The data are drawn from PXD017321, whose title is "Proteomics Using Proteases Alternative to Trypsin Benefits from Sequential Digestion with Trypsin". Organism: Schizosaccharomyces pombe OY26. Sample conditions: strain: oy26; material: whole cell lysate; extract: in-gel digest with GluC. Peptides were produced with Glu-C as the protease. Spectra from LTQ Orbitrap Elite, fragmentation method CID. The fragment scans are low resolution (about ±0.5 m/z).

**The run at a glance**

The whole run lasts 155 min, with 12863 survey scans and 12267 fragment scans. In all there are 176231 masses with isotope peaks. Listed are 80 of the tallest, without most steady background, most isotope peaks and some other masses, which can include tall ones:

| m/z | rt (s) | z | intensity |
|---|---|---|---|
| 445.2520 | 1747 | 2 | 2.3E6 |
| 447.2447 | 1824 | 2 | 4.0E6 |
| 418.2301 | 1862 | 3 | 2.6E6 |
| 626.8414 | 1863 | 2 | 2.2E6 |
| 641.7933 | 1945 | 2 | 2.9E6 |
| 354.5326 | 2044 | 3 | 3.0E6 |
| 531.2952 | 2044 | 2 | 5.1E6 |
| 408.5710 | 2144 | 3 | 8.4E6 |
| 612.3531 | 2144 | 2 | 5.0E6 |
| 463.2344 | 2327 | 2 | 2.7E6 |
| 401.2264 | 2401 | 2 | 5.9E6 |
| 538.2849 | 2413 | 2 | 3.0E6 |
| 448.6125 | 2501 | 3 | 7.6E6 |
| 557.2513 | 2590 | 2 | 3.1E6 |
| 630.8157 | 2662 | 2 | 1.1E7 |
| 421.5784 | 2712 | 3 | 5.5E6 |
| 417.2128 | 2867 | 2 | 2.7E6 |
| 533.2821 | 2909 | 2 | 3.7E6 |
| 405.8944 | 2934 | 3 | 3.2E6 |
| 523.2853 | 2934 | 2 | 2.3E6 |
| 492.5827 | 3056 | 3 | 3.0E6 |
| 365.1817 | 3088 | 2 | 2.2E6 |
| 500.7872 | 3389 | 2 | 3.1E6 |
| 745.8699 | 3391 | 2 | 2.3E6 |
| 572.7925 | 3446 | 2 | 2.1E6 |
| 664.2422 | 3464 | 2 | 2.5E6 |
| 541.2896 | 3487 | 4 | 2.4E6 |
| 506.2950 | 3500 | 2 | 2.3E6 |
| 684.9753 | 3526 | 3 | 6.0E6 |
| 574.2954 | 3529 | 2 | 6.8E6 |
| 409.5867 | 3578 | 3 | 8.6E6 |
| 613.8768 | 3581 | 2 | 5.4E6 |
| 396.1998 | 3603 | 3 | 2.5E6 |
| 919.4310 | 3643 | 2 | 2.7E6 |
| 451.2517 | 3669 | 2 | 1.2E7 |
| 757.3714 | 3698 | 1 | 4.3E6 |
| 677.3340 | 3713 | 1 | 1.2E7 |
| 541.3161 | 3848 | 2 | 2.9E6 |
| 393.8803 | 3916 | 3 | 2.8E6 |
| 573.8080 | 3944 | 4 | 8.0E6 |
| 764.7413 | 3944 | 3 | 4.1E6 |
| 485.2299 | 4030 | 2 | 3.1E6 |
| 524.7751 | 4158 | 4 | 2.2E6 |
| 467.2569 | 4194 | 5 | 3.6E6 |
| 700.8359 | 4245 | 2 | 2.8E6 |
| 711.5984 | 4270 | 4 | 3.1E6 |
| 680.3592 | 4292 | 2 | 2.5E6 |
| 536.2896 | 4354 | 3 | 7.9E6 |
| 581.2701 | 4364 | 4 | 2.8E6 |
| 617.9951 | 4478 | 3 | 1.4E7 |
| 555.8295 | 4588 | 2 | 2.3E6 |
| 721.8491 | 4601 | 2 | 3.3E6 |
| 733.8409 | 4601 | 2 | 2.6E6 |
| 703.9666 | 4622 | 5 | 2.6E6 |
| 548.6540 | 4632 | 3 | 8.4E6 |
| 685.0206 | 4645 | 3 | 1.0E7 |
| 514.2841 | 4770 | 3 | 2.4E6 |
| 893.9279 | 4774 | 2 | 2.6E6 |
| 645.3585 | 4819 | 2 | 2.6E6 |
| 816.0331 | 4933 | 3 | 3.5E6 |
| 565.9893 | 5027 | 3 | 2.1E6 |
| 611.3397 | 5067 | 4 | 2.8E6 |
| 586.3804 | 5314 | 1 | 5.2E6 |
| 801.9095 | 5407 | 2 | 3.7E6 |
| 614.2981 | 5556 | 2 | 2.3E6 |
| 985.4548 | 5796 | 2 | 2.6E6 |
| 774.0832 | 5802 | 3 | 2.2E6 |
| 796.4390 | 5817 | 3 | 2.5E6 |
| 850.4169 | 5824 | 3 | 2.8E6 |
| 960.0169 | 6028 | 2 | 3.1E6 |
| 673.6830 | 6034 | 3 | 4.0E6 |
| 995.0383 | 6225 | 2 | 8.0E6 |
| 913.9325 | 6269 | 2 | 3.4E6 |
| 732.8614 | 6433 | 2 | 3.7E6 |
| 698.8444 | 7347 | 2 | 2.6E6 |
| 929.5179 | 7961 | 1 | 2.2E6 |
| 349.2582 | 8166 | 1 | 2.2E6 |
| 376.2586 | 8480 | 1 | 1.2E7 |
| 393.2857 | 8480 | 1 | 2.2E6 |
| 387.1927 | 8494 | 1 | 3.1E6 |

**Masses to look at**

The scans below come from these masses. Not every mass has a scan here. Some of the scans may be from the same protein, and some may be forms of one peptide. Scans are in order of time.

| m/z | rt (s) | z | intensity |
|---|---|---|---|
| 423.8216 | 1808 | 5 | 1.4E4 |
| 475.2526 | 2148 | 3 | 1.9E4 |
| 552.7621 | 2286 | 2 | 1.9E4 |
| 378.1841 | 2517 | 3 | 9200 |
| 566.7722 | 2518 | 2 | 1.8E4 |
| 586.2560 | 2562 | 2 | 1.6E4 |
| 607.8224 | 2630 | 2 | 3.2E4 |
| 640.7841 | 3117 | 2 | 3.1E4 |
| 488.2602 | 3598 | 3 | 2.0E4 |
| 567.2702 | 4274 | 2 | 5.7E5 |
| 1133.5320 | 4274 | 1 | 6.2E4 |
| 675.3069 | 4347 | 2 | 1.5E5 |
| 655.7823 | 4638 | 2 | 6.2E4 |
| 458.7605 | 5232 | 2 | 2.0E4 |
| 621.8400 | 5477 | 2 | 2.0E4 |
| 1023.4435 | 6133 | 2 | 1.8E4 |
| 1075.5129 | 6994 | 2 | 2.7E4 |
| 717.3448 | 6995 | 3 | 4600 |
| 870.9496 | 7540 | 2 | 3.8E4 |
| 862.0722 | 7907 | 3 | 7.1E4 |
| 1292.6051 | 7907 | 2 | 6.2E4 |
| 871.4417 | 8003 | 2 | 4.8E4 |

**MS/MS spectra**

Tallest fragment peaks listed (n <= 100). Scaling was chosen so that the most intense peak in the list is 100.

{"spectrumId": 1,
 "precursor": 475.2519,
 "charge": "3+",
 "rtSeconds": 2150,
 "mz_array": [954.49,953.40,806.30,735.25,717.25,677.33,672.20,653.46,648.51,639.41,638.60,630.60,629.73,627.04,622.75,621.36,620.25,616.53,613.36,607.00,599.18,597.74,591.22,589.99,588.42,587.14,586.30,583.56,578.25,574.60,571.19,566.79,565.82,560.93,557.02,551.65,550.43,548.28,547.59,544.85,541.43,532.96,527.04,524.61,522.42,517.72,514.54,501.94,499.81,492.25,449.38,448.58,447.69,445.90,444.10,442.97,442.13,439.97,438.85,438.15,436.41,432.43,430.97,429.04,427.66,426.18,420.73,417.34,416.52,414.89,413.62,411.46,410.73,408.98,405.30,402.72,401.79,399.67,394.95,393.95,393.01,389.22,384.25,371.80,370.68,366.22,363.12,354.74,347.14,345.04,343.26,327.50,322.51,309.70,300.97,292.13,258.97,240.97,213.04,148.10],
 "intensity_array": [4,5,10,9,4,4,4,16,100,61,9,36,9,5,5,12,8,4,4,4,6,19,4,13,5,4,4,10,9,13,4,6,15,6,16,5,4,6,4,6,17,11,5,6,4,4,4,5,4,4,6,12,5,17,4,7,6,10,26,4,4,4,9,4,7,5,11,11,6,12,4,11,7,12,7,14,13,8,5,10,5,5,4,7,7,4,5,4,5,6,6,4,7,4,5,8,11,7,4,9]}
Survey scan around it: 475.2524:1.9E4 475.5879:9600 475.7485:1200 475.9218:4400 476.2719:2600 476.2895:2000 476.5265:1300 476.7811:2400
Peak labels: 648.51 = y11^2+, 597.74 = y10^2+, 541.43 = y9^2+, 402.72 = b7^2+, 574.60 = b10^2+, 393.95 = b7-H2O^2+, 806.30 = y7, 148.10 = y1, 735.25 = y6, 620.25 = y5, 405.30 = y3, 343.26 = b3, 953.40 = y8, 492.25 = y4
Best candidate: KTIKFADKSQEE (99%)

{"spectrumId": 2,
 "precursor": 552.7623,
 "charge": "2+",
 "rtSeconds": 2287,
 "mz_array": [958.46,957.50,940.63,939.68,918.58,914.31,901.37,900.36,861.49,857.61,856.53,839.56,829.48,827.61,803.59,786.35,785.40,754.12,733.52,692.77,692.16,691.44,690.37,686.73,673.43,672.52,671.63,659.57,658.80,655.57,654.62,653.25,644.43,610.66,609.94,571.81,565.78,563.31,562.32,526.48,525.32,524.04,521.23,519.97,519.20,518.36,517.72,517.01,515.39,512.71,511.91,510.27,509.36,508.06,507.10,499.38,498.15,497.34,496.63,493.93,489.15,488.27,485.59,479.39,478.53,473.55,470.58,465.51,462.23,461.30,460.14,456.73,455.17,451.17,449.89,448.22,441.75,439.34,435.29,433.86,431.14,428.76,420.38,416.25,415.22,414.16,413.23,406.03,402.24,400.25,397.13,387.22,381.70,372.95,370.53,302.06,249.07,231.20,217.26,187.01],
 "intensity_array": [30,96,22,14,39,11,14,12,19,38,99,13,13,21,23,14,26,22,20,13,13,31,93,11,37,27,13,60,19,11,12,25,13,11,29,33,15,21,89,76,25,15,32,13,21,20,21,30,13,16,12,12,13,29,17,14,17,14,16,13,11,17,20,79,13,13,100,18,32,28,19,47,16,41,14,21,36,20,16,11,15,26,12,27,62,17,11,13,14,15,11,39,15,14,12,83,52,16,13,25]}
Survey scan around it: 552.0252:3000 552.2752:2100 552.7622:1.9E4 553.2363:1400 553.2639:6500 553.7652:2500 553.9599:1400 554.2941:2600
Peak labels: 856.53 = b8, 957.50 = b9, 690.37 = y6, 562.32 = y5, 302.06 = b3, 479.39 = b9^2+, 415.22 = b4, 249.07 = y2, 387.22 = a4, 918.58 = y8, 857.61 = b8 isotope, 691.44 = y6 isotope, 958.46 = b9 isotope, 785.40 = b7, 187.01 = b2, 803.59 = y7, 563.31 = y5 isotope, 786.35 = b7 isotope, 397.13 = b4-H2O
Best candidate: GEDLQKNATE (99%)

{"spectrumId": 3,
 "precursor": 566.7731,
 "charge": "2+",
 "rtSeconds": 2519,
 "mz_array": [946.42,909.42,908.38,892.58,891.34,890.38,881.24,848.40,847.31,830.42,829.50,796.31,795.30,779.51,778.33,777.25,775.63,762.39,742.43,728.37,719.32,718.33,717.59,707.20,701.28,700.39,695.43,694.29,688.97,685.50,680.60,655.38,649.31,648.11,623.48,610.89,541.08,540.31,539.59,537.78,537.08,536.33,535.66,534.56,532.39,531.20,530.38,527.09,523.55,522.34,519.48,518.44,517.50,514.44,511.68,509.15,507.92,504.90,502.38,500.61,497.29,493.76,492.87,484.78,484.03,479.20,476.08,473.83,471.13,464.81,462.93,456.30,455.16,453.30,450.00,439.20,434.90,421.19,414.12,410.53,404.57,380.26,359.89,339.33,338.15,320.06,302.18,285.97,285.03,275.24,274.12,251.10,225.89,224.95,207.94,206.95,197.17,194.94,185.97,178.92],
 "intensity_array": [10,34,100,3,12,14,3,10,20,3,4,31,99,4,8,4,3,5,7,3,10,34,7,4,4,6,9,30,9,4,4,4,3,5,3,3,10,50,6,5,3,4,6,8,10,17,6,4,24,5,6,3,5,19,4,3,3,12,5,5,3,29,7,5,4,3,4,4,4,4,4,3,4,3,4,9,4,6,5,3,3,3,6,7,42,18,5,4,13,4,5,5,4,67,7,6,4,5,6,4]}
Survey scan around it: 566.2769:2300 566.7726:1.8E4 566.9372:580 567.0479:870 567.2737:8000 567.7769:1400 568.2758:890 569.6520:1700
Peak labels: 908.38 = y7, 795.30 = y6, 224.95 = b2, 338.15 = b3, 909.42 = y7 isotope, 796.31 = y6 isotope, 694.29 = y5, 523.55 = y8^2+, 514.44 = y8-H2O^2+, 320.06 = b3-H2O, 890.38 = y7-H2O, 439.20 = b4, 695.43 = y5 isotope, 778.33 = y6-NH3, 742.43 = b6, 206.95 = b2-H2O, 421.19 = b4-H2O, 779.51 = y6-NH3 isotope
Best candidate: SHLTFRENE (98%)

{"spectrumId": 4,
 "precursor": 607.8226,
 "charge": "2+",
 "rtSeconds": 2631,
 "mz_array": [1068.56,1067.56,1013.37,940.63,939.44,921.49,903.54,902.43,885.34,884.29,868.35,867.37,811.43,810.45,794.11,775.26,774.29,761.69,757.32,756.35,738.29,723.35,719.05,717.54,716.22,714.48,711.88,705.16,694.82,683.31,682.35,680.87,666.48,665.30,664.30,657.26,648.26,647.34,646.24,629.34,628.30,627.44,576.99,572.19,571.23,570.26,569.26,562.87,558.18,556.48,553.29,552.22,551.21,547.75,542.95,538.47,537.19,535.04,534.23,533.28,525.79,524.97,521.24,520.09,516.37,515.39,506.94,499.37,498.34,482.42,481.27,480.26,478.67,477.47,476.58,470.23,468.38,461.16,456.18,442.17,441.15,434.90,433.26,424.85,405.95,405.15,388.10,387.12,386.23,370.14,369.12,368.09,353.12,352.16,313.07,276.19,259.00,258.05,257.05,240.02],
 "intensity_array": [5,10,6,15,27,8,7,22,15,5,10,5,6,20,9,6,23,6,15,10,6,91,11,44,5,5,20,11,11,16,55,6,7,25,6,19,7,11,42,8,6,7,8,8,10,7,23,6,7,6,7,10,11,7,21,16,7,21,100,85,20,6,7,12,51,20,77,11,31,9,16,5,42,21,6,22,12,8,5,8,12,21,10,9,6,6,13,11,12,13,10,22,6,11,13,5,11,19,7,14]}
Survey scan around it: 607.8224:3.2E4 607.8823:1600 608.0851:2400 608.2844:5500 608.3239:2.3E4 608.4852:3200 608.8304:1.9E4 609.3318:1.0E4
Peak labels: 534.23 = b9^2+, 533.28 = y4, 682.35 = b6, 646.24 = y5, 939.44 = b8, 665.30 = b6-NH3, 569.26 = b5, 774.29 = y6, 902.43 = y7, 810.45 = b7, 258.05 = y2-H2O, 683.31 = b6 isotope, 940.63 = b8 isotope, 757.32 = y6-NH3, 313.07 = b3, 441.15 = b4, 551.21 = b5-H2O or y9^2+, 647.34 = y5 isotope, 756.35 = y6-H2O, 1067.56 = b9, 921.49 = b8-H2O, 903.54 = y7 isotope, 570.26 = b5 isotope, 666.48 = b6-NH3 isotope, 405.15 = y3, 775.26 = y6 isotope, 1013.37 = y8-NH3, 811.43 = b7 isotope, 664.30 = b6-H2O, 276.19 = y2, 1068.56 = b9 isotope
Best candidate: LAQQQLKEQE (99%)

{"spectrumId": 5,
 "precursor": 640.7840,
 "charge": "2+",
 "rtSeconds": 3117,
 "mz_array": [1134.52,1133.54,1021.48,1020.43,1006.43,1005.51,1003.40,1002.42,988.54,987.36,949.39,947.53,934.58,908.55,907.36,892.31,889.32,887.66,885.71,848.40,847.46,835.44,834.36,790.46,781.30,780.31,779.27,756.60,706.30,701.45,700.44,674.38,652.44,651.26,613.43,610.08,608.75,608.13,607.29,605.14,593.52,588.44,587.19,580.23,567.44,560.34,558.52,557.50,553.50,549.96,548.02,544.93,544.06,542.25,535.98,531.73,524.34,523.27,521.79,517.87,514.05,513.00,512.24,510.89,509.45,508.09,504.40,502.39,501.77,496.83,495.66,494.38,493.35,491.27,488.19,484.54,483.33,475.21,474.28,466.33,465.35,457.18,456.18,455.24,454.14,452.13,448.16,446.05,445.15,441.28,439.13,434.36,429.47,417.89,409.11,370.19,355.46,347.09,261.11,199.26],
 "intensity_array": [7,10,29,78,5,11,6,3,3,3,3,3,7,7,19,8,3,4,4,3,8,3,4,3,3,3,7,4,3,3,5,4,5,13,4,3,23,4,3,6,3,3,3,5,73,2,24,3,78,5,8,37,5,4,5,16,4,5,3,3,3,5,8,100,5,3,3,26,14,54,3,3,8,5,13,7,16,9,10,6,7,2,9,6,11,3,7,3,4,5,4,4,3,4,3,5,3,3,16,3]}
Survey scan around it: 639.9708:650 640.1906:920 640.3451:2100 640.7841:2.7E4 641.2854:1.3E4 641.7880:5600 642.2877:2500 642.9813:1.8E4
Peak labels: 510.89 = b9^2+, 1020.43 = b9, 567.44 = b10^2+, 1021.48 = b9 isotope, 502.39 = y4, 907.36 = b8, 261.11 = y2, 651.26 = b6, 454.14 = b8^2+, 1133.54 = b10, 548.02 = y9^2+, 847.46 = y7, 934.58 = y8, 908.55 = b8 isotope, 779.27 = b7, 1134.52 = b10 isotope, 1003.40 = b9-NH3, 491.27 = b5, 652.44 = b6 isotope, 780.31 = b7 isotope, 848.40 = y7 isotope, 347.09 = b3, 1002.42 = b9-H2O, 790.46 = y6, 889.32 = b8-H2O
Best candidate: ADC(+57.02)SGC(+57.02)KQLIE (99%)

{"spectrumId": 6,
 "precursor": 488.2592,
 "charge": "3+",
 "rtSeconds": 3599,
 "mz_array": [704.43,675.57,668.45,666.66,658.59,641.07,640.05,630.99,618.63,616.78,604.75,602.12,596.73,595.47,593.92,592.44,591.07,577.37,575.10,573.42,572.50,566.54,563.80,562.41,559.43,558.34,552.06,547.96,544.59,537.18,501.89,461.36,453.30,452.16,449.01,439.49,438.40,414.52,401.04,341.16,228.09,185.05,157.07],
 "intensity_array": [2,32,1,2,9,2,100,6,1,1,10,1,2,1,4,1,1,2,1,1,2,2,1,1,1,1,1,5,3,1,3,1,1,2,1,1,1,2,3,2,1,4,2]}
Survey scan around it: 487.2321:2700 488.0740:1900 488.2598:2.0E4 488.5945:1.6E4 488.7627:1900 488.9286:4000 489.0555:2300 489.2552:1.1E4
Peak labels: 640.05 = y11^2+, 675.57 = y12^2+, 604.75 = y10^2+, 658.59 = b12^2+, 630.99 = y11-H2O^2+, 547.96 = y9^2+, 185.05 = b2, 593.92 = b11^2+
Best candidate: LAAIYRGRGLDEE (95%)

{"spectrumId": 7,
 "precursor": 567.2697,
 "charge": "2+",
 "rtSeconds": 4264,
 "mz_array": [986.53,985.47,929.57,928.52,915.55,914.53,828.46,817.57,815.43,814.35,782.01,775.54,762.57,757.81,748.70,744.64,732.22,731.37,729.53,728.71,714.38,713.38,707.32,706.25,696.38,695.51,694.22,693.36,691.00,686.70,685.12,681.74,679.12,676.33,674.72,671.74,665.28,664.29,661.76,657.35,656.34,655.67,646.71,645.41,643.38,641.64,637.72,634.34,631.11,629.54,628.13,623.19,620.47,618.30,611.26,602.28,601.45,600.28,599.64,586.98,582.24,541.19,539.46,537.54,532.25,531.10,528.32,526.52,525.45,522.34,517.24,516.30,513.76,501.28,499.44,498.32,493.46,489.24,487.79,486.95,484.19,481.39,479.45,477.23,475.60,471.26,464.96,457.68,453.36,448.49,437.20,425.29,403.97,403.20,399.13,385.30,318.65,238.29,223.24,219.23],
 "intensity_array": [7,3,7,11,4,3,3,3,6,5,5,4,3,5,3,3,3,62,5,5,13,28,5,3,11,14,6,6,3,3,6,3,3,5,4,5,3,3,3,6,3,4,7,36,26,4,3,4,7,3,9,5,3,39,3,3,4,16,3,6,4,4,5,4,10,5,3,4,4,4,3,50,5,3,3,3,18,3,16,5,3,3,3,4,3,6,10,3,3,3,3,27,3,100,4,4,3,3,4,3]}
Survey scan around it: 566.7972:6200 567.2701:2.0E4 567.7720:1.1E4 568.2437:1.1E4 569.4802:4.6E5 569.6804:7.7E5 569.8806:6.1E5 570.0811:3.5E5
Peak labels: 403.20 = y4, 731.37 = b7, 516.30 = y5, 618.30 = b6, 645.41 = y6, 713.38 = b7-H2O, 600.28 = b6-H2O, 986.53 = b10, 471.26 = b5-H2O, 601.45 = b6-H2O isotope, 732.22 = b7 isotope, 517.24 = y5 isotope, 489.24 = b5, 498.32 = y5-H2O
Best candidate: SLSSNEIPSAE (99%)

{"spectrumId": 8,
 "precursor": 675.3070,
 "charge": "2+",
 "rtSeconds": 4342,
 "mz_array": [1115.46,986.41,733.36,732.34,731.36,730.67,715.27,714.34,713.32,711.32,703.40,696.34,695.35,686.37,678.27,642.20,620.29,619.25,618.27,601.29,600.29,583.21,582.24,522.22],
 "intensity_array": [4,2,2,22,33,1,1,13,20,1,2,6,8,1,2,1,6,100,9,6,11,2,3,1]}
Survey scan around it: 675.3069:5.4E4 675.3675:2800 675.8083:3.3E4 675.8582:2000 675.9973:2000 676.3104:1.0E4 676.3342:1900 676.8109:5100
Compared with scan 7, this peptide measures about 216.07 Da heavier. Shared peaks include scan 7's b6 and b7. Moved by the same mass: scan 7's y4 to 619.25 (y6 here), y5 to 732.34 (y7 here).
Peak labels: 619.25 = y6, 731.36 = b7, 732.34 = y7, 713.32 = b7-H2O, 600.29 = b6-H2O, 618.27 = b6, 620.29 = y6 isotope, 1115.46 = b11, 703.40 = a7, 733.36 = y7 isotope, 522.22 = y5
Best candidate: SLSSNEIPSAESE (90%)

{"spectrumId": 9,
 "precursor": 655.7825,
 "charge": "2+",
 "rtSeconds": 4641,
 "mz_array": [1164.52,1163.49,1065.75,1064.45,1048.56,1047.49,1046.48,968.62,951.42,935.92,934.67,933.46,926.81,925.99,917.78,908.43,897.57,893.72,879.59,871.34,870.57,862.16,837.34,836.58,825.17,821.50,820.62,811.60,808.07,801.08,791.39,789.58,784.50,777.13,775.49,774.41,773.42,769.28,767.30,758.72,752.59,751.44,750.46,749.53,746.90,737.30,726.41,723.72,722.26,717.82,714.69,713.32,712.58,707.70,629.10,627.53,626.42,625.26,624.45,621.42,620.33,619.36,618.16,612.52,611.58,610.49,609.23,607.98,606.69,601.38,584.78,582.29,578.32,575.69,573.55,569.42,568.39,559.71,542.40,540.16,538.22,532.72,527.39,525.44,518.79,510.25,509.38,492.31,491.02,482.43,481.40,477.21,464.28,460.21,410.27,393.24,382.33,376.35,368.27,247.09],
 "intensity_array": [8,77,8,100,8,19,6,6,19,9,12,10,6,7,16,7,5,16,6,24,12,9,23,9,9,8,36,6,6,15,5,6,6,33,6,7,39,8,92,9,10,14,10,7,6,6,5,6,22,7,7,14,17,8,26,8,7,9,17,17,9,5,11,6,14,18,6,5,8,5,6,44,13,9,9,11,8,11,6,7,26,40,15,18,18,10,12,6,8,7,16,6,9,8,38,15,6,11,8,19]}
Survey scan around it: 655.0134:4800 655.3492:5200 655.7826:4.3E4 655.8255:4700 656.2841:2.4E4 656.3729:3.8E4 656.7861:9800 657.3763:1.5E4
Peak labels: 1064.45 = b9, 1163.49 = b10, 773.42 = y7, 538.22 = b4, 837.34 = b7, 722.26 = b6, 1047.49 = b9-NH3, 951.42 = b8, 247.09 = y2, 933.46 = y8, 1164.52 = b10 isotope, 774.41 = y7 isotope, 1046.48 = b9-H2O
Best candidate: YVDC(+57.02)PSDNIVE (99%)

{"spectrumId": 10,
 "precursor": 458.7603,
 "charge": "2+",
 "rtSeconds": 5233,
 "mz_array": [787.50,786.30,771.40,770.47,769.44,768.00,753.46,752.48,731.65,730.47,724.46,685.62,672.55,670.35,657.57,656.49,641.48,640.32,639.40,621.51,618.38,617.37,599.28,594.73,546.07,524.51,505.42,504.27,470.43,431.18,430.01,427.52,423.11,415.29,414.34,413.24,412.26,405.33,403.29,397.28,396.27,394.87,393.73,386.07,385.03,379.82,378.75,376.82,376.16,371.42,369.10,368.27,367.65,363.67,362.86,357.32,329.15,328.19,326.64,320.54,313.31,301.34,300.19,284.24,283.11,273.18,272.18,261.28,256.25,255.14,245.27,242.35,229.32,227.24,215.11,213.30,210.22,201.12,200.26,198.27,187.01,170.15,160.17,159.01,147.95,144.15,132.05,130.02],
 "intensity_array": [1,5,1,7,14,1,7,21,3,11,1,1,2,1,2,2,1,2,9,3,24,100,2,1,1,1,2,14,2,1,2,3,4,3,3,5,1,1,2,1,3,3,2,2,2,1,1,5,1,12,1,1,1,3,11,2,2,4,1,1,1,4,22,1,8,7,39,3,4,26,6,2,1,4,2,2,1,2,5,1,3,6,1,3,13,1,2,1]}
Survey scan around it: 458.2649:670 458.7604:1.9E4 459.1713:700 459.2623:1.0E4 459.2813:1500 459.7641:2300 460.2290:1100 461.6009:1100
Peak labels: 617.37 = y5, 272.18 = a2, 618.38 = y5 isotope, 300.19 = b2, 752.48 = b6-NH3, 504.27 = y4, 769.44 = b6, 147.95 = y1, 730.47 = y6, 639.40 = b5-NH3, 283.11 = b2-NH3, 753.46 = b6-NH3 isotope, 770.47 = b6 isotope, 413.24 = b3, 261.28 = y2, 731.65 = y6 isotope, 640.32 = b5-NH3 isotope, 656.49 = b5, 505.42 = y4 isotope, 599.28 = y5-H2O
Best candidate: WLLKDIE (99%)

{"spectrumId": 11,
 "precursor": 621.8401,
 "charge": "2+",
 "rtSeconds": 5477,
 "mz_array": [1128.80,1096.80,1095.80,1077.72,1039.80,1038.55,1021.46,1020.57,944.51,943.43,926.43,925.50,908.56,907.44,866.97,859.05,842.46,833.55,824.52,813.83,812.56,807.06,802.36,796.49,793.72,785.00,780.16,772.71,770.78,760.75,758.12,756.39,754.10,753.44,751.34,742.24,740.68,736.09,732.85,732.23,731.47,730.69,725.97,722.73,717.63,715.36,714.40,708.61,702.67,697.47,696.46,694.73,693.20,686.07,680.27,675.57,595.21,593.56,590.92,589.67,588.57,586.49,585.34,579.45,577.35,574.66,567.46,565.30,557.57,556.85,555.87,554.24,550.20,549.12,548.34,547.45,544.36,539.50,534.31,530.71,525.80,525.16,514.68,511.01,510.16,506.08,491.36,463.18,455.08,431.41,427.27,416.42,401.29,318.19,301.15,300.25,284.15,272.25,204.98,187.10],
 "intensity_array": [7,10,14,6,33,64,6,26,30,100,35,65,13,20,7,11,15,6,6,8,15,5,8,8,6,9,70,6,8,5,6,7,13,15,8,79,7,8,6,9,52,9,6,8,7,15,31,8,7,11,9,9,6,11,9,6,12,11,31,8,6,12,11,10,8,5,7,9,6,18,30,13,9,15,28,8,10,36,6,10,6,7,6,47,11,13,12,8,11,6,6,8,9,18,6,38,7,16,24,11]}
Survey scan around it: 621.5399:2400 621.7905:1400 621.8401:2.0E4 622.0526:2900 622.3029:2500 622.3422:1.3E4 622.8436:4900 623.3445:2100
Peak labels: 943.43 = y9, 925.50 = b8, 1038.55 = b9, 300.25 = b2, 926.43 = b8 isotope, 714.40 = y7, 944.51 = y9 isotope, 548.34 = b10^2+, 1020.57 = b9-H2O, 204.98 = y2, 907.44 = b8-H2O, 318.19 = y3, 272.25 = a2, 842.46 = y8, 715.36 = y7 isotope, 812.56 = b7, 908.56 = b8-H2O isotope, 187.10 = y2-H2O, 565.30 = y10^2+, 401.29 = b3, 824.52 = y8-H2O, 1077.72 = b10-H2O, 1021.46 = b9-H2O isotope
Best candidate: LWTKPDALLGE (99%)

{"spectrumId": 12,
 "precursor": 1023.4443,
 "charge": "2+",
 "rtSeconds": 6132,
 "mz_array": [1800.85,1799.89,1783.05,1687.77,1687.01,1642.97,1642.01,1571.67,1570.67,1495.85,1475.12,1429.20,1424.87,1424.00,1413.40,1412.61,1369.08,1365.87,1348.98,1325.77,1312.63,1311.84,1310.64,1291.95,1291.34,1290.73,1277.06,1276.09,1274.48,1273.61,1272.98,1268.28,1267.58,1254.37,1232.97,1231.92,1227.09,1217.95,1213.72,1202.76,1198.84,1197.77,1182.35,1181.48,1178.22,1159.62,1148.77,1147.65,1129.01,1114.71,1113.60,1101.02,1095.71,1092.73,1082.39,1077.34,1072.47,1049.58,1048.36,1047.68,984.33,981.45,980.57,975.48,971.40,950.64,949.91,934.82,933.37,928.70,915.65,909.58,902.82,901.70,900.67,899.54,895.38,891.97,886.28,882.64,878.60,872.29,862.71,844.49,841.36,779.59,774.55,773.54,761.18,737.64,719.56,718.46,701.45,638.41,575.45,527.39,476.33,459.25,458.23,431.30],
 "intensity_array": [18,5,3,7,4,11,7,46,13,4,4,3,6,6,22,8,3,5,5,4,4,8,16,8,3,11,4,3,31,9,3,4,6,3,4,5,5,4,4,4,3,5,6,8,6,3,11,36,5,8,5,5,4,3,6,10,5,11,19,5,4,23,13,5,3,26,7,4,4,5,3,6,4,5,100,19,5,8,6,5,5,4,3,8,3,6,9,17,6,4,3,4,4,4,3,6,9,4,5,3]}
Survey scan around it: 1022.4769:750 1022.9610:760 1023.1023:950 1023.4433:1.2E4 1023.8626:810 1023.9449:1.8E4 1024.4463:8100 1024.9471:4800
Relative to scan 9, this peptide measures about 735.32 Da heavier. Shared peaks include that scan's y7 and y8. Moved by the same mass: that scan's b4 to 1273.61 (b11 here), b9 to 1799.89 (b16 here).
Peak labels: 1147.65 = y10, 1048.36 = y9, 899.54 = b8, 773.54 = y7, 1310.64 = y11, 1570.67 = y13, 980.57 = b9-H2O, 1148.77 = y10 isotope, 1273.61 = b11, 476.33 = b5, 774.55 = y7 isotope, 1311.84 = y11 isotope, 1113.60 = b10, 1799.89 = b16, 458.23 = b5-H2O, 933.37 = y8, 718.46 = b7-H2O, 1095.71 = b10-H2O
Best candidate: GPSYAPYYVDC(+57.02)PSDNIVE (99%)

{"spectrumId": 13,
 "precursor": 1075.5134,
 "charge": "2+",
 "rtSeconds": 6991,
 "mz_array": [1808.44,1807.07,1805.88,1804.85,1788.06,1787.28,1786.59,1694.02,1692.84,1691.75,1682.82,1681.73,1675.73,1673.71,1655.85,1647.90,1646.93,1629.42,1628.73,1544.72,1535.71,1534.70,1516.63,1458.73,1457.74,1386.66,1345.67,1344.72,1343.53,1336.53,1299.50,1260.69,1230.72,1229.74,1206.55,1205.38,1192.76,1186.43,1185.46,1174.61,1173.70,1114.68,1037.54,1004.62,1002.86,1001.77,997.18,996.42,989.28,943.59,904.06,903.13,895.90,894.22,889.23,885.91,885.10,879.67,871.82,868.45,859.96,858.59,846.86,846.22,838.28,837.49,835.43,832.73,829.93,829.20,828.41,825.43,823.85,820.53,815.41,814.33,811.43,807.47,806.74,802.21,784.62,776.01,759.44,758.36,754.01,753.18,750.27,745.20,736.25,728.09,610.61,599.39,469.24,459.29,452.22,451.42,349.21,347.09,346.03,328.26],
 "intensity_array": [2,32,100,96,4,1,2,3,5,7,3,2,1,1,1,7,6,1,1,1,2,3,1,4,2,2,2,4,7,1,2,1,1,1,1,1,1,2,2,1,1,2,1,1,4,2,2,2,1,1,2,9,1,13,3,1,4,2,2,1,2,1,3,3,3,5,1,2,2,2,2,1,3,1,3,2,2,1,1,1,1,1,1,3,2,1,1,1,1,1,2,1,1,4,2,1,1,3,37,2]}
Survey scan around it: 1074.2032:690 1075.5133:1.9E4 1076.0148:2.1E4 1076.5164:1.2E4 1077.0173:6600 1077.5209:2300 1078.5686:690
Peak labels: 1805.88 = b17 isotope, 1804.85 = b17, 346.03 = y3, 894.22 = b17-H2O^2+ or b17-NH3^2+, 903.13 = b17^2+, 1691.75 = b16, 1343.53 = b13, 1692.84 = b16 isotope, 1344.72 = b13 isotope, 459.29 = y4, 1534.70 = y14, 1535.71 = y14 isotope, 1681.73 = y15, 1457.74 = b14, 996.42 = y18^2+, 328.26 = y3-H2O
Best candidate: ASPNVFGTFDHGINSFIPTE (99%)

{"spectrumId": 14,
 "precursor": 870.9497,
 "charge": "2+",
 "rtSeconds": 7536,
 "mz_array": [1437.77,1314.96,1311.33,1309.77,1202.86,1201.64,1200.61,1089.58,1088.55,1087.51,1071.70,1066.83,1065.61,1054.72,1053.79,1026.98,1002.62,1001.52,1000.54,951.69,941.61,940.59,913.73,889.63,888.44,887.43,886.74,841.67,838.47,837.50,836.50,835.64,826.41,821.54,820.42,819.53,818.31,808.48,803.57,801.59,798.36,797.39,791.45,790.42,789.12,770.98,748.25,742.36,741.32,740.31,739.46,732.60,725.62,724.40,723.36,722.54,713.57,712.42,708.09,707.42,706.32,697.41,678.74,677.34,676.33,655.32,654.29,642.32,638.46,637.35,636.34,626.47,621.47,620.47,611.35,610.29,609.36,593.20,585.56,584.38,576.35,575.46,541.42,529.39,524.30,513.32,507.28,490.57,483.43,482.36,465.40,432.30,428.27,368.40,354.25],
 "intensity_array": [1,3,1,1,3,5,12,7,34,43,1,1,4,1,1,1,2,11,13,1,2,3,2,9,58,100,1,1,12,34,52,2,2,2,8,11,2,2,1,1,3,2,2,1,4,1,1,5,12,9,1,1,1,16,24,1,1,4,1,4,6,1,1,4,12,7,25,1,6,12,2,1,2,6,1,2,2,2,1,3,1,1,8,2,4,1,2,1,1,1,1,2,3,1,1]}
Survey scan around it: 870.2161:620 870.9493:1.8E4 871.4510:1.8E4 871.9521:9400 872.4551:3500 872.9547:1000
Peak labels: 887.43 = y8, 888.44 = y8 isotope, 836.50 = b8-H2O, 1087.51 = y10, 837.50 = b8-H2O isotope, 1088.55 = y10 isotope, 654.29 = b6, 723.36 = b7-H2O, 1000.54 = y9, 1200.61 = y11, 741.32 = b7, 637.35 = b6-NH3, 676.33 = y6, 541.42 = b5, 655.32 = b6 isotope, 638.46 = b6-NH3 isotope, 1201.64 = y11 isotope, 742.36 = b7 isotope, 677.34 = y6 isotope, 1065.61 = b10, 524.30 = b5-NH3, 428.27 = b4, 432.30 = y4
Best candidate: NGQQIISIPNPFQGVE (99%)

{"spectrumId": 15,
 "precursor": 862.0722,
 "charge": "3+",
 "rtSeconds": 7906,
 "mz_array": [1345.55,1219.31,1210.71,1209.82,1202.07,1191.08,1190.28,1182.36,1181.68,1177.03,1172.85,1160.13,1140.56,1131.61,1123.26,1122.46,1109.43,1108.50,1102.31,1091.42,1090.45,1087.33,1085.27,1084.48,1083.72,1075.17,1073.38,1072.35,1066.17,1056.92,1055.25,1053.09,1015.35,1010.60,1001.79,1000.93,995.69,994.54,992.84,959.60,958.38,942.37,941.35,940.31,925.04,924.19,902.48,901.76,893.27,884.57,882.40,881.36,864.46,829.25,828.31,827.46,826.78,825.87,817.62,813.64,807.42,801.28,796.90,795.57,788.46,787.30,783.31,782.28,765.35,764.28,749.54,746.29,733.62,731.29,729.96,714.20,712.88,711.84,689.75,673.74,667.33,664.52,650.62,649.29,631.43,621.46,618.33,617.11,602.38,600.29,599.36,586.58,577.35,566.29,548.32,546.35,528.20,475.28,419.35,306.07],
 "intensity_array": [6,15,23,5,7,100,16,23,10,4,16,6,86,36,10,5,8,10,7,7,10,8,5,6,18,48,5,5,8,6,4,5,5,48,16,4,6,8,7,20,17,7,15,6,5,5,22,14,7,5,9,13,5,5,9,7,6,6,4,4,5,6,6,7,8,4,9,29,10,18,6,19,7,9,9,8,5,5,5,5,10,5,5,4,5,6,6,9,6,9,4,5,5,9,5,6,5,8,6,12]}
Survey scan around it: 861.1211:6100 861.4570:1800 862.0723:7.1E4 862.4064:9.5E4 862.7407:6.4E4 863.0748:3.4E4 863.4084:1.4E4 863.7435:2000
Peak labels: 782.28 = y7, 959.60 = b20^2+, 764.28 = y7-H2O, 1083.72 = b22^2+, 958.38 = b10, 1219.31 = b25^2+, 941.35 = b10-NH3, 901.76 = b19^2+, 881.36 = y8, 306.07 = y3, 765.35 = y7-H2O isotope, 1108.50 = y10, 1181.68 = b24-H2O^2+, 667.33 = y6, 1090.45 = y10-H2O, 617.11 = b7, 729.96 = b16-H2O^2+, 731.29 = b8, 566.29 = y5, 783.31 = y7 isotope, 828.31 = b9-NH3, 882.40 = y8 isotope, 1109.43 = y10 isotope, 994.54 = y9, 714.20 = b8-NH3, 1091.42 = y10-H2O isotope, 942.37 = b10-NH3 isotope, 1345.55 = b15-H2O, 995.69 = y9 isotope, 829.25 = b9-NH3 isotope, 528.20 = b6-H2O, 1015.35 = b11, 649.29 = y6-H2O
Best candidate: SANSDAANNLGSSSSLNLVDTFLTGE (99%)

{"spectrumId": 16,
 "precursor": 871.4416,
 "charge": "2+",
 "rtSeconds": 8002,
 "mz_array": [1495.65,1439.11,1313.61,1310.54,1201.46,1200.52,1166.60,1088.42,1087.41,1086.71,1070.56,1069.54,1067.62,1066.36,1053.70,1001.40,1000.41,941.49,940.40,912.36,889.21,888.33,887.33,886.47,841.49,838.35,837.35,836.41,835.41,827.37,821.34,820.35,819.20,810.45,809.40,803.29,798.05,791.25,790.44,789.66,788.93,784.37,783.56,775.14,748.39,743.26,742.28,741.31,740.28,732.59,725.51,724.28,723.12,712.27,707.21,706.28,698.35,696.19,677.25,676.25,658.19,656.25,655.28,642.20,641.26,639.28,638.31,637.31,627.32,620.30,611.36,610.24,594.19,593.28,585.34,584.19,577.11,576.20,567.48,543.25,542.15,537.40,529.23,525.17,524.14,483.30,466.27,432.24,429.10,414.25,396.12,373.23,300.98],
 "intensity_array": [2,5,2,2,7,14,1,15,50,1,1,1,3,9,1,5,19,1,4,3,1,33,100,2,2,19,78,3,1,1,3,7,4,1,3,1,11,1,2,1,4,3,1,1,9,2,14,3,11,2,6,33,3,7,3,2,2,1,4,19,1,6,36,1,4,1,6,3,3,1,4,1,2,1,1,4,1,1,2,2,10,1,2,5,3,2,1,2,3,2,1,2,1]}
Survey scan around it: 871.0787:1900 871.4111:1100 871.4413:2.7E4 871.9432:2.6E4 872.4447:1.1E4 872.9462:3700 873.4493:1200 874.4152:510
Compared with scan 14, this peptide measures about 0.98 Da heavier. The peaks in common include that scan's y4, y6, y8, y9, y10 and y11.
Peak labels: 887.33 = y8, 837.35 = b8-H2O, 1087.41 = y10, 655.28 = b6, 724.28 = b7-H2O, 888.33 = y8 isotope, 1000.41 = y9, 676.25 = y6, 1088.42 = y10 isotope, 1200.52 = y11, 742.28 = b7, 542.15 = b5, 1066.36 = b10, 1201.46 = y11 isotope, 656.25 = b6 isotope, 638.31 = b6-NH3, 1001.40 = y9 isotope, 525.17 = b5-NH3, 677.25 = y6 isotope, 637.31 = b6-H2O, 524.14 = b5-H2O, 429.10 = b4, 627.32 = a6, 432.24 = y4, 743.26 = b7 isotope, 1313.61 = y12, 1310.54 = b12, 543.25 = b5 isotope, 639.28 = b6-NH3 isotope
Best candidate: N(+0.98)GQQIISIPNPFQGVE (75%); alternatively NGQ(+0.98)QIISIPNPFQGVE (15%)
The fragments leave the site open.

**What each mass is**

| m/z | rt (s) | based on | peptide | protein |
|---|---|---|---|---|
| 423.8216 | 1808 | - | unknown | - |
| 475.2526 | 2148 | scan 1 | KTIKFADKSQEE | swi6 |
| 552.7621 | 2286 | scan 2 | GEDLQKNATE | nup60 |
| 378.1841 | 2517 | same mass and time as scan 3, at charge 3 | SHLTFRENE | swi6 |
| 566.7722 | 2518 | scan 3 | SHLTFRENE | swi6 |
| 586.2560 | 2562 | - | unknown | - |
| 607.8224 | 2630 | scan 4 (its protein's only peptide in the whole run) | LAQQQLKEQE | SPBC902.04 (rests on one peptide) |
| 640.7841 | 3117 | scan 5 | ADC(+57.02)SGC(+57.02)KQLIE | swi6 |
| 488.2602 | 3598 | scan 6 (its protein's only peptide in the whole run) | LAAIYRGRGLDEE | pcl1 (rests on one peptide) |
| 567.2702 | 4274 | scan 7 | SLSSNEIPSAE | plb1 |
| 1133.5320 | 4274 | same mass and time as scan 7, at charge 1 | SLSSNEIPSAE | plb1 |
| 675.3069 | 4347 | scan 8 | SLSSNEIPSAESE | plb1 |
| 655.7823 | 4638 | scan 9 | YVDC(+57.02)PSDNIVE | plb1 |
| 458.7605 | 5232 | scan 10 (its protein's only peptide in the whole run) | WLLKDIE | SPBC725.05c (rests on one peptide) |
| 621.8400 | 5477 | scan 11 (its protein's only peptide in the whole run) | LWTKPDALLGE | mas2 (rests on one peptide) |
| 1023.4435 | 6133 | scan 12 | GPSYAPYYVDC(+57.02)PSDNIVE | plb1 |
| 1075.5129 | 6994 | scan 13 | ASPNVFGTFDHGINSFIPTE | plb1 |
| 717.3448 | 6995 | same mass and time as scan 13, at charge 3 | ASPNVFGTFDHGINSFIPTE | plb1 |
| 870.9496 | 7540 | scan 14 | NGQQIISIPNPFQGVE | plb1 |
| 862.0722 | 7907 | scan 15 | SANSDAANNLGSSSSLNLVDTFLTGE | plb1 |
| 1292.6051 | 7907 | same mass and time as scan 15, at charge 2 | SANSDAANNLGSSSSLNLVDTFLTGE | plb1 |
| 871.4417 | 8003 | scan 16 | N(+0.98)GQQIISIPNPFQGVE (site uncertain) | plb1 |

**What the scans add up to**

- Scans 1, 3 and 5: 3 peptides of Chromatin-associated protein swi6 (swi6, P40381). These scans cover residues 119-129, 184-195 and 320-328 of its 328 residues.
- Scans 7, 8, 9, 12, 13, 14, 15 and 16: 7 peptides of Lysophospholipase 1 (plb1, P78854). These scans cover residues 46-76, 287-306 and 369-410 of its 613 residues.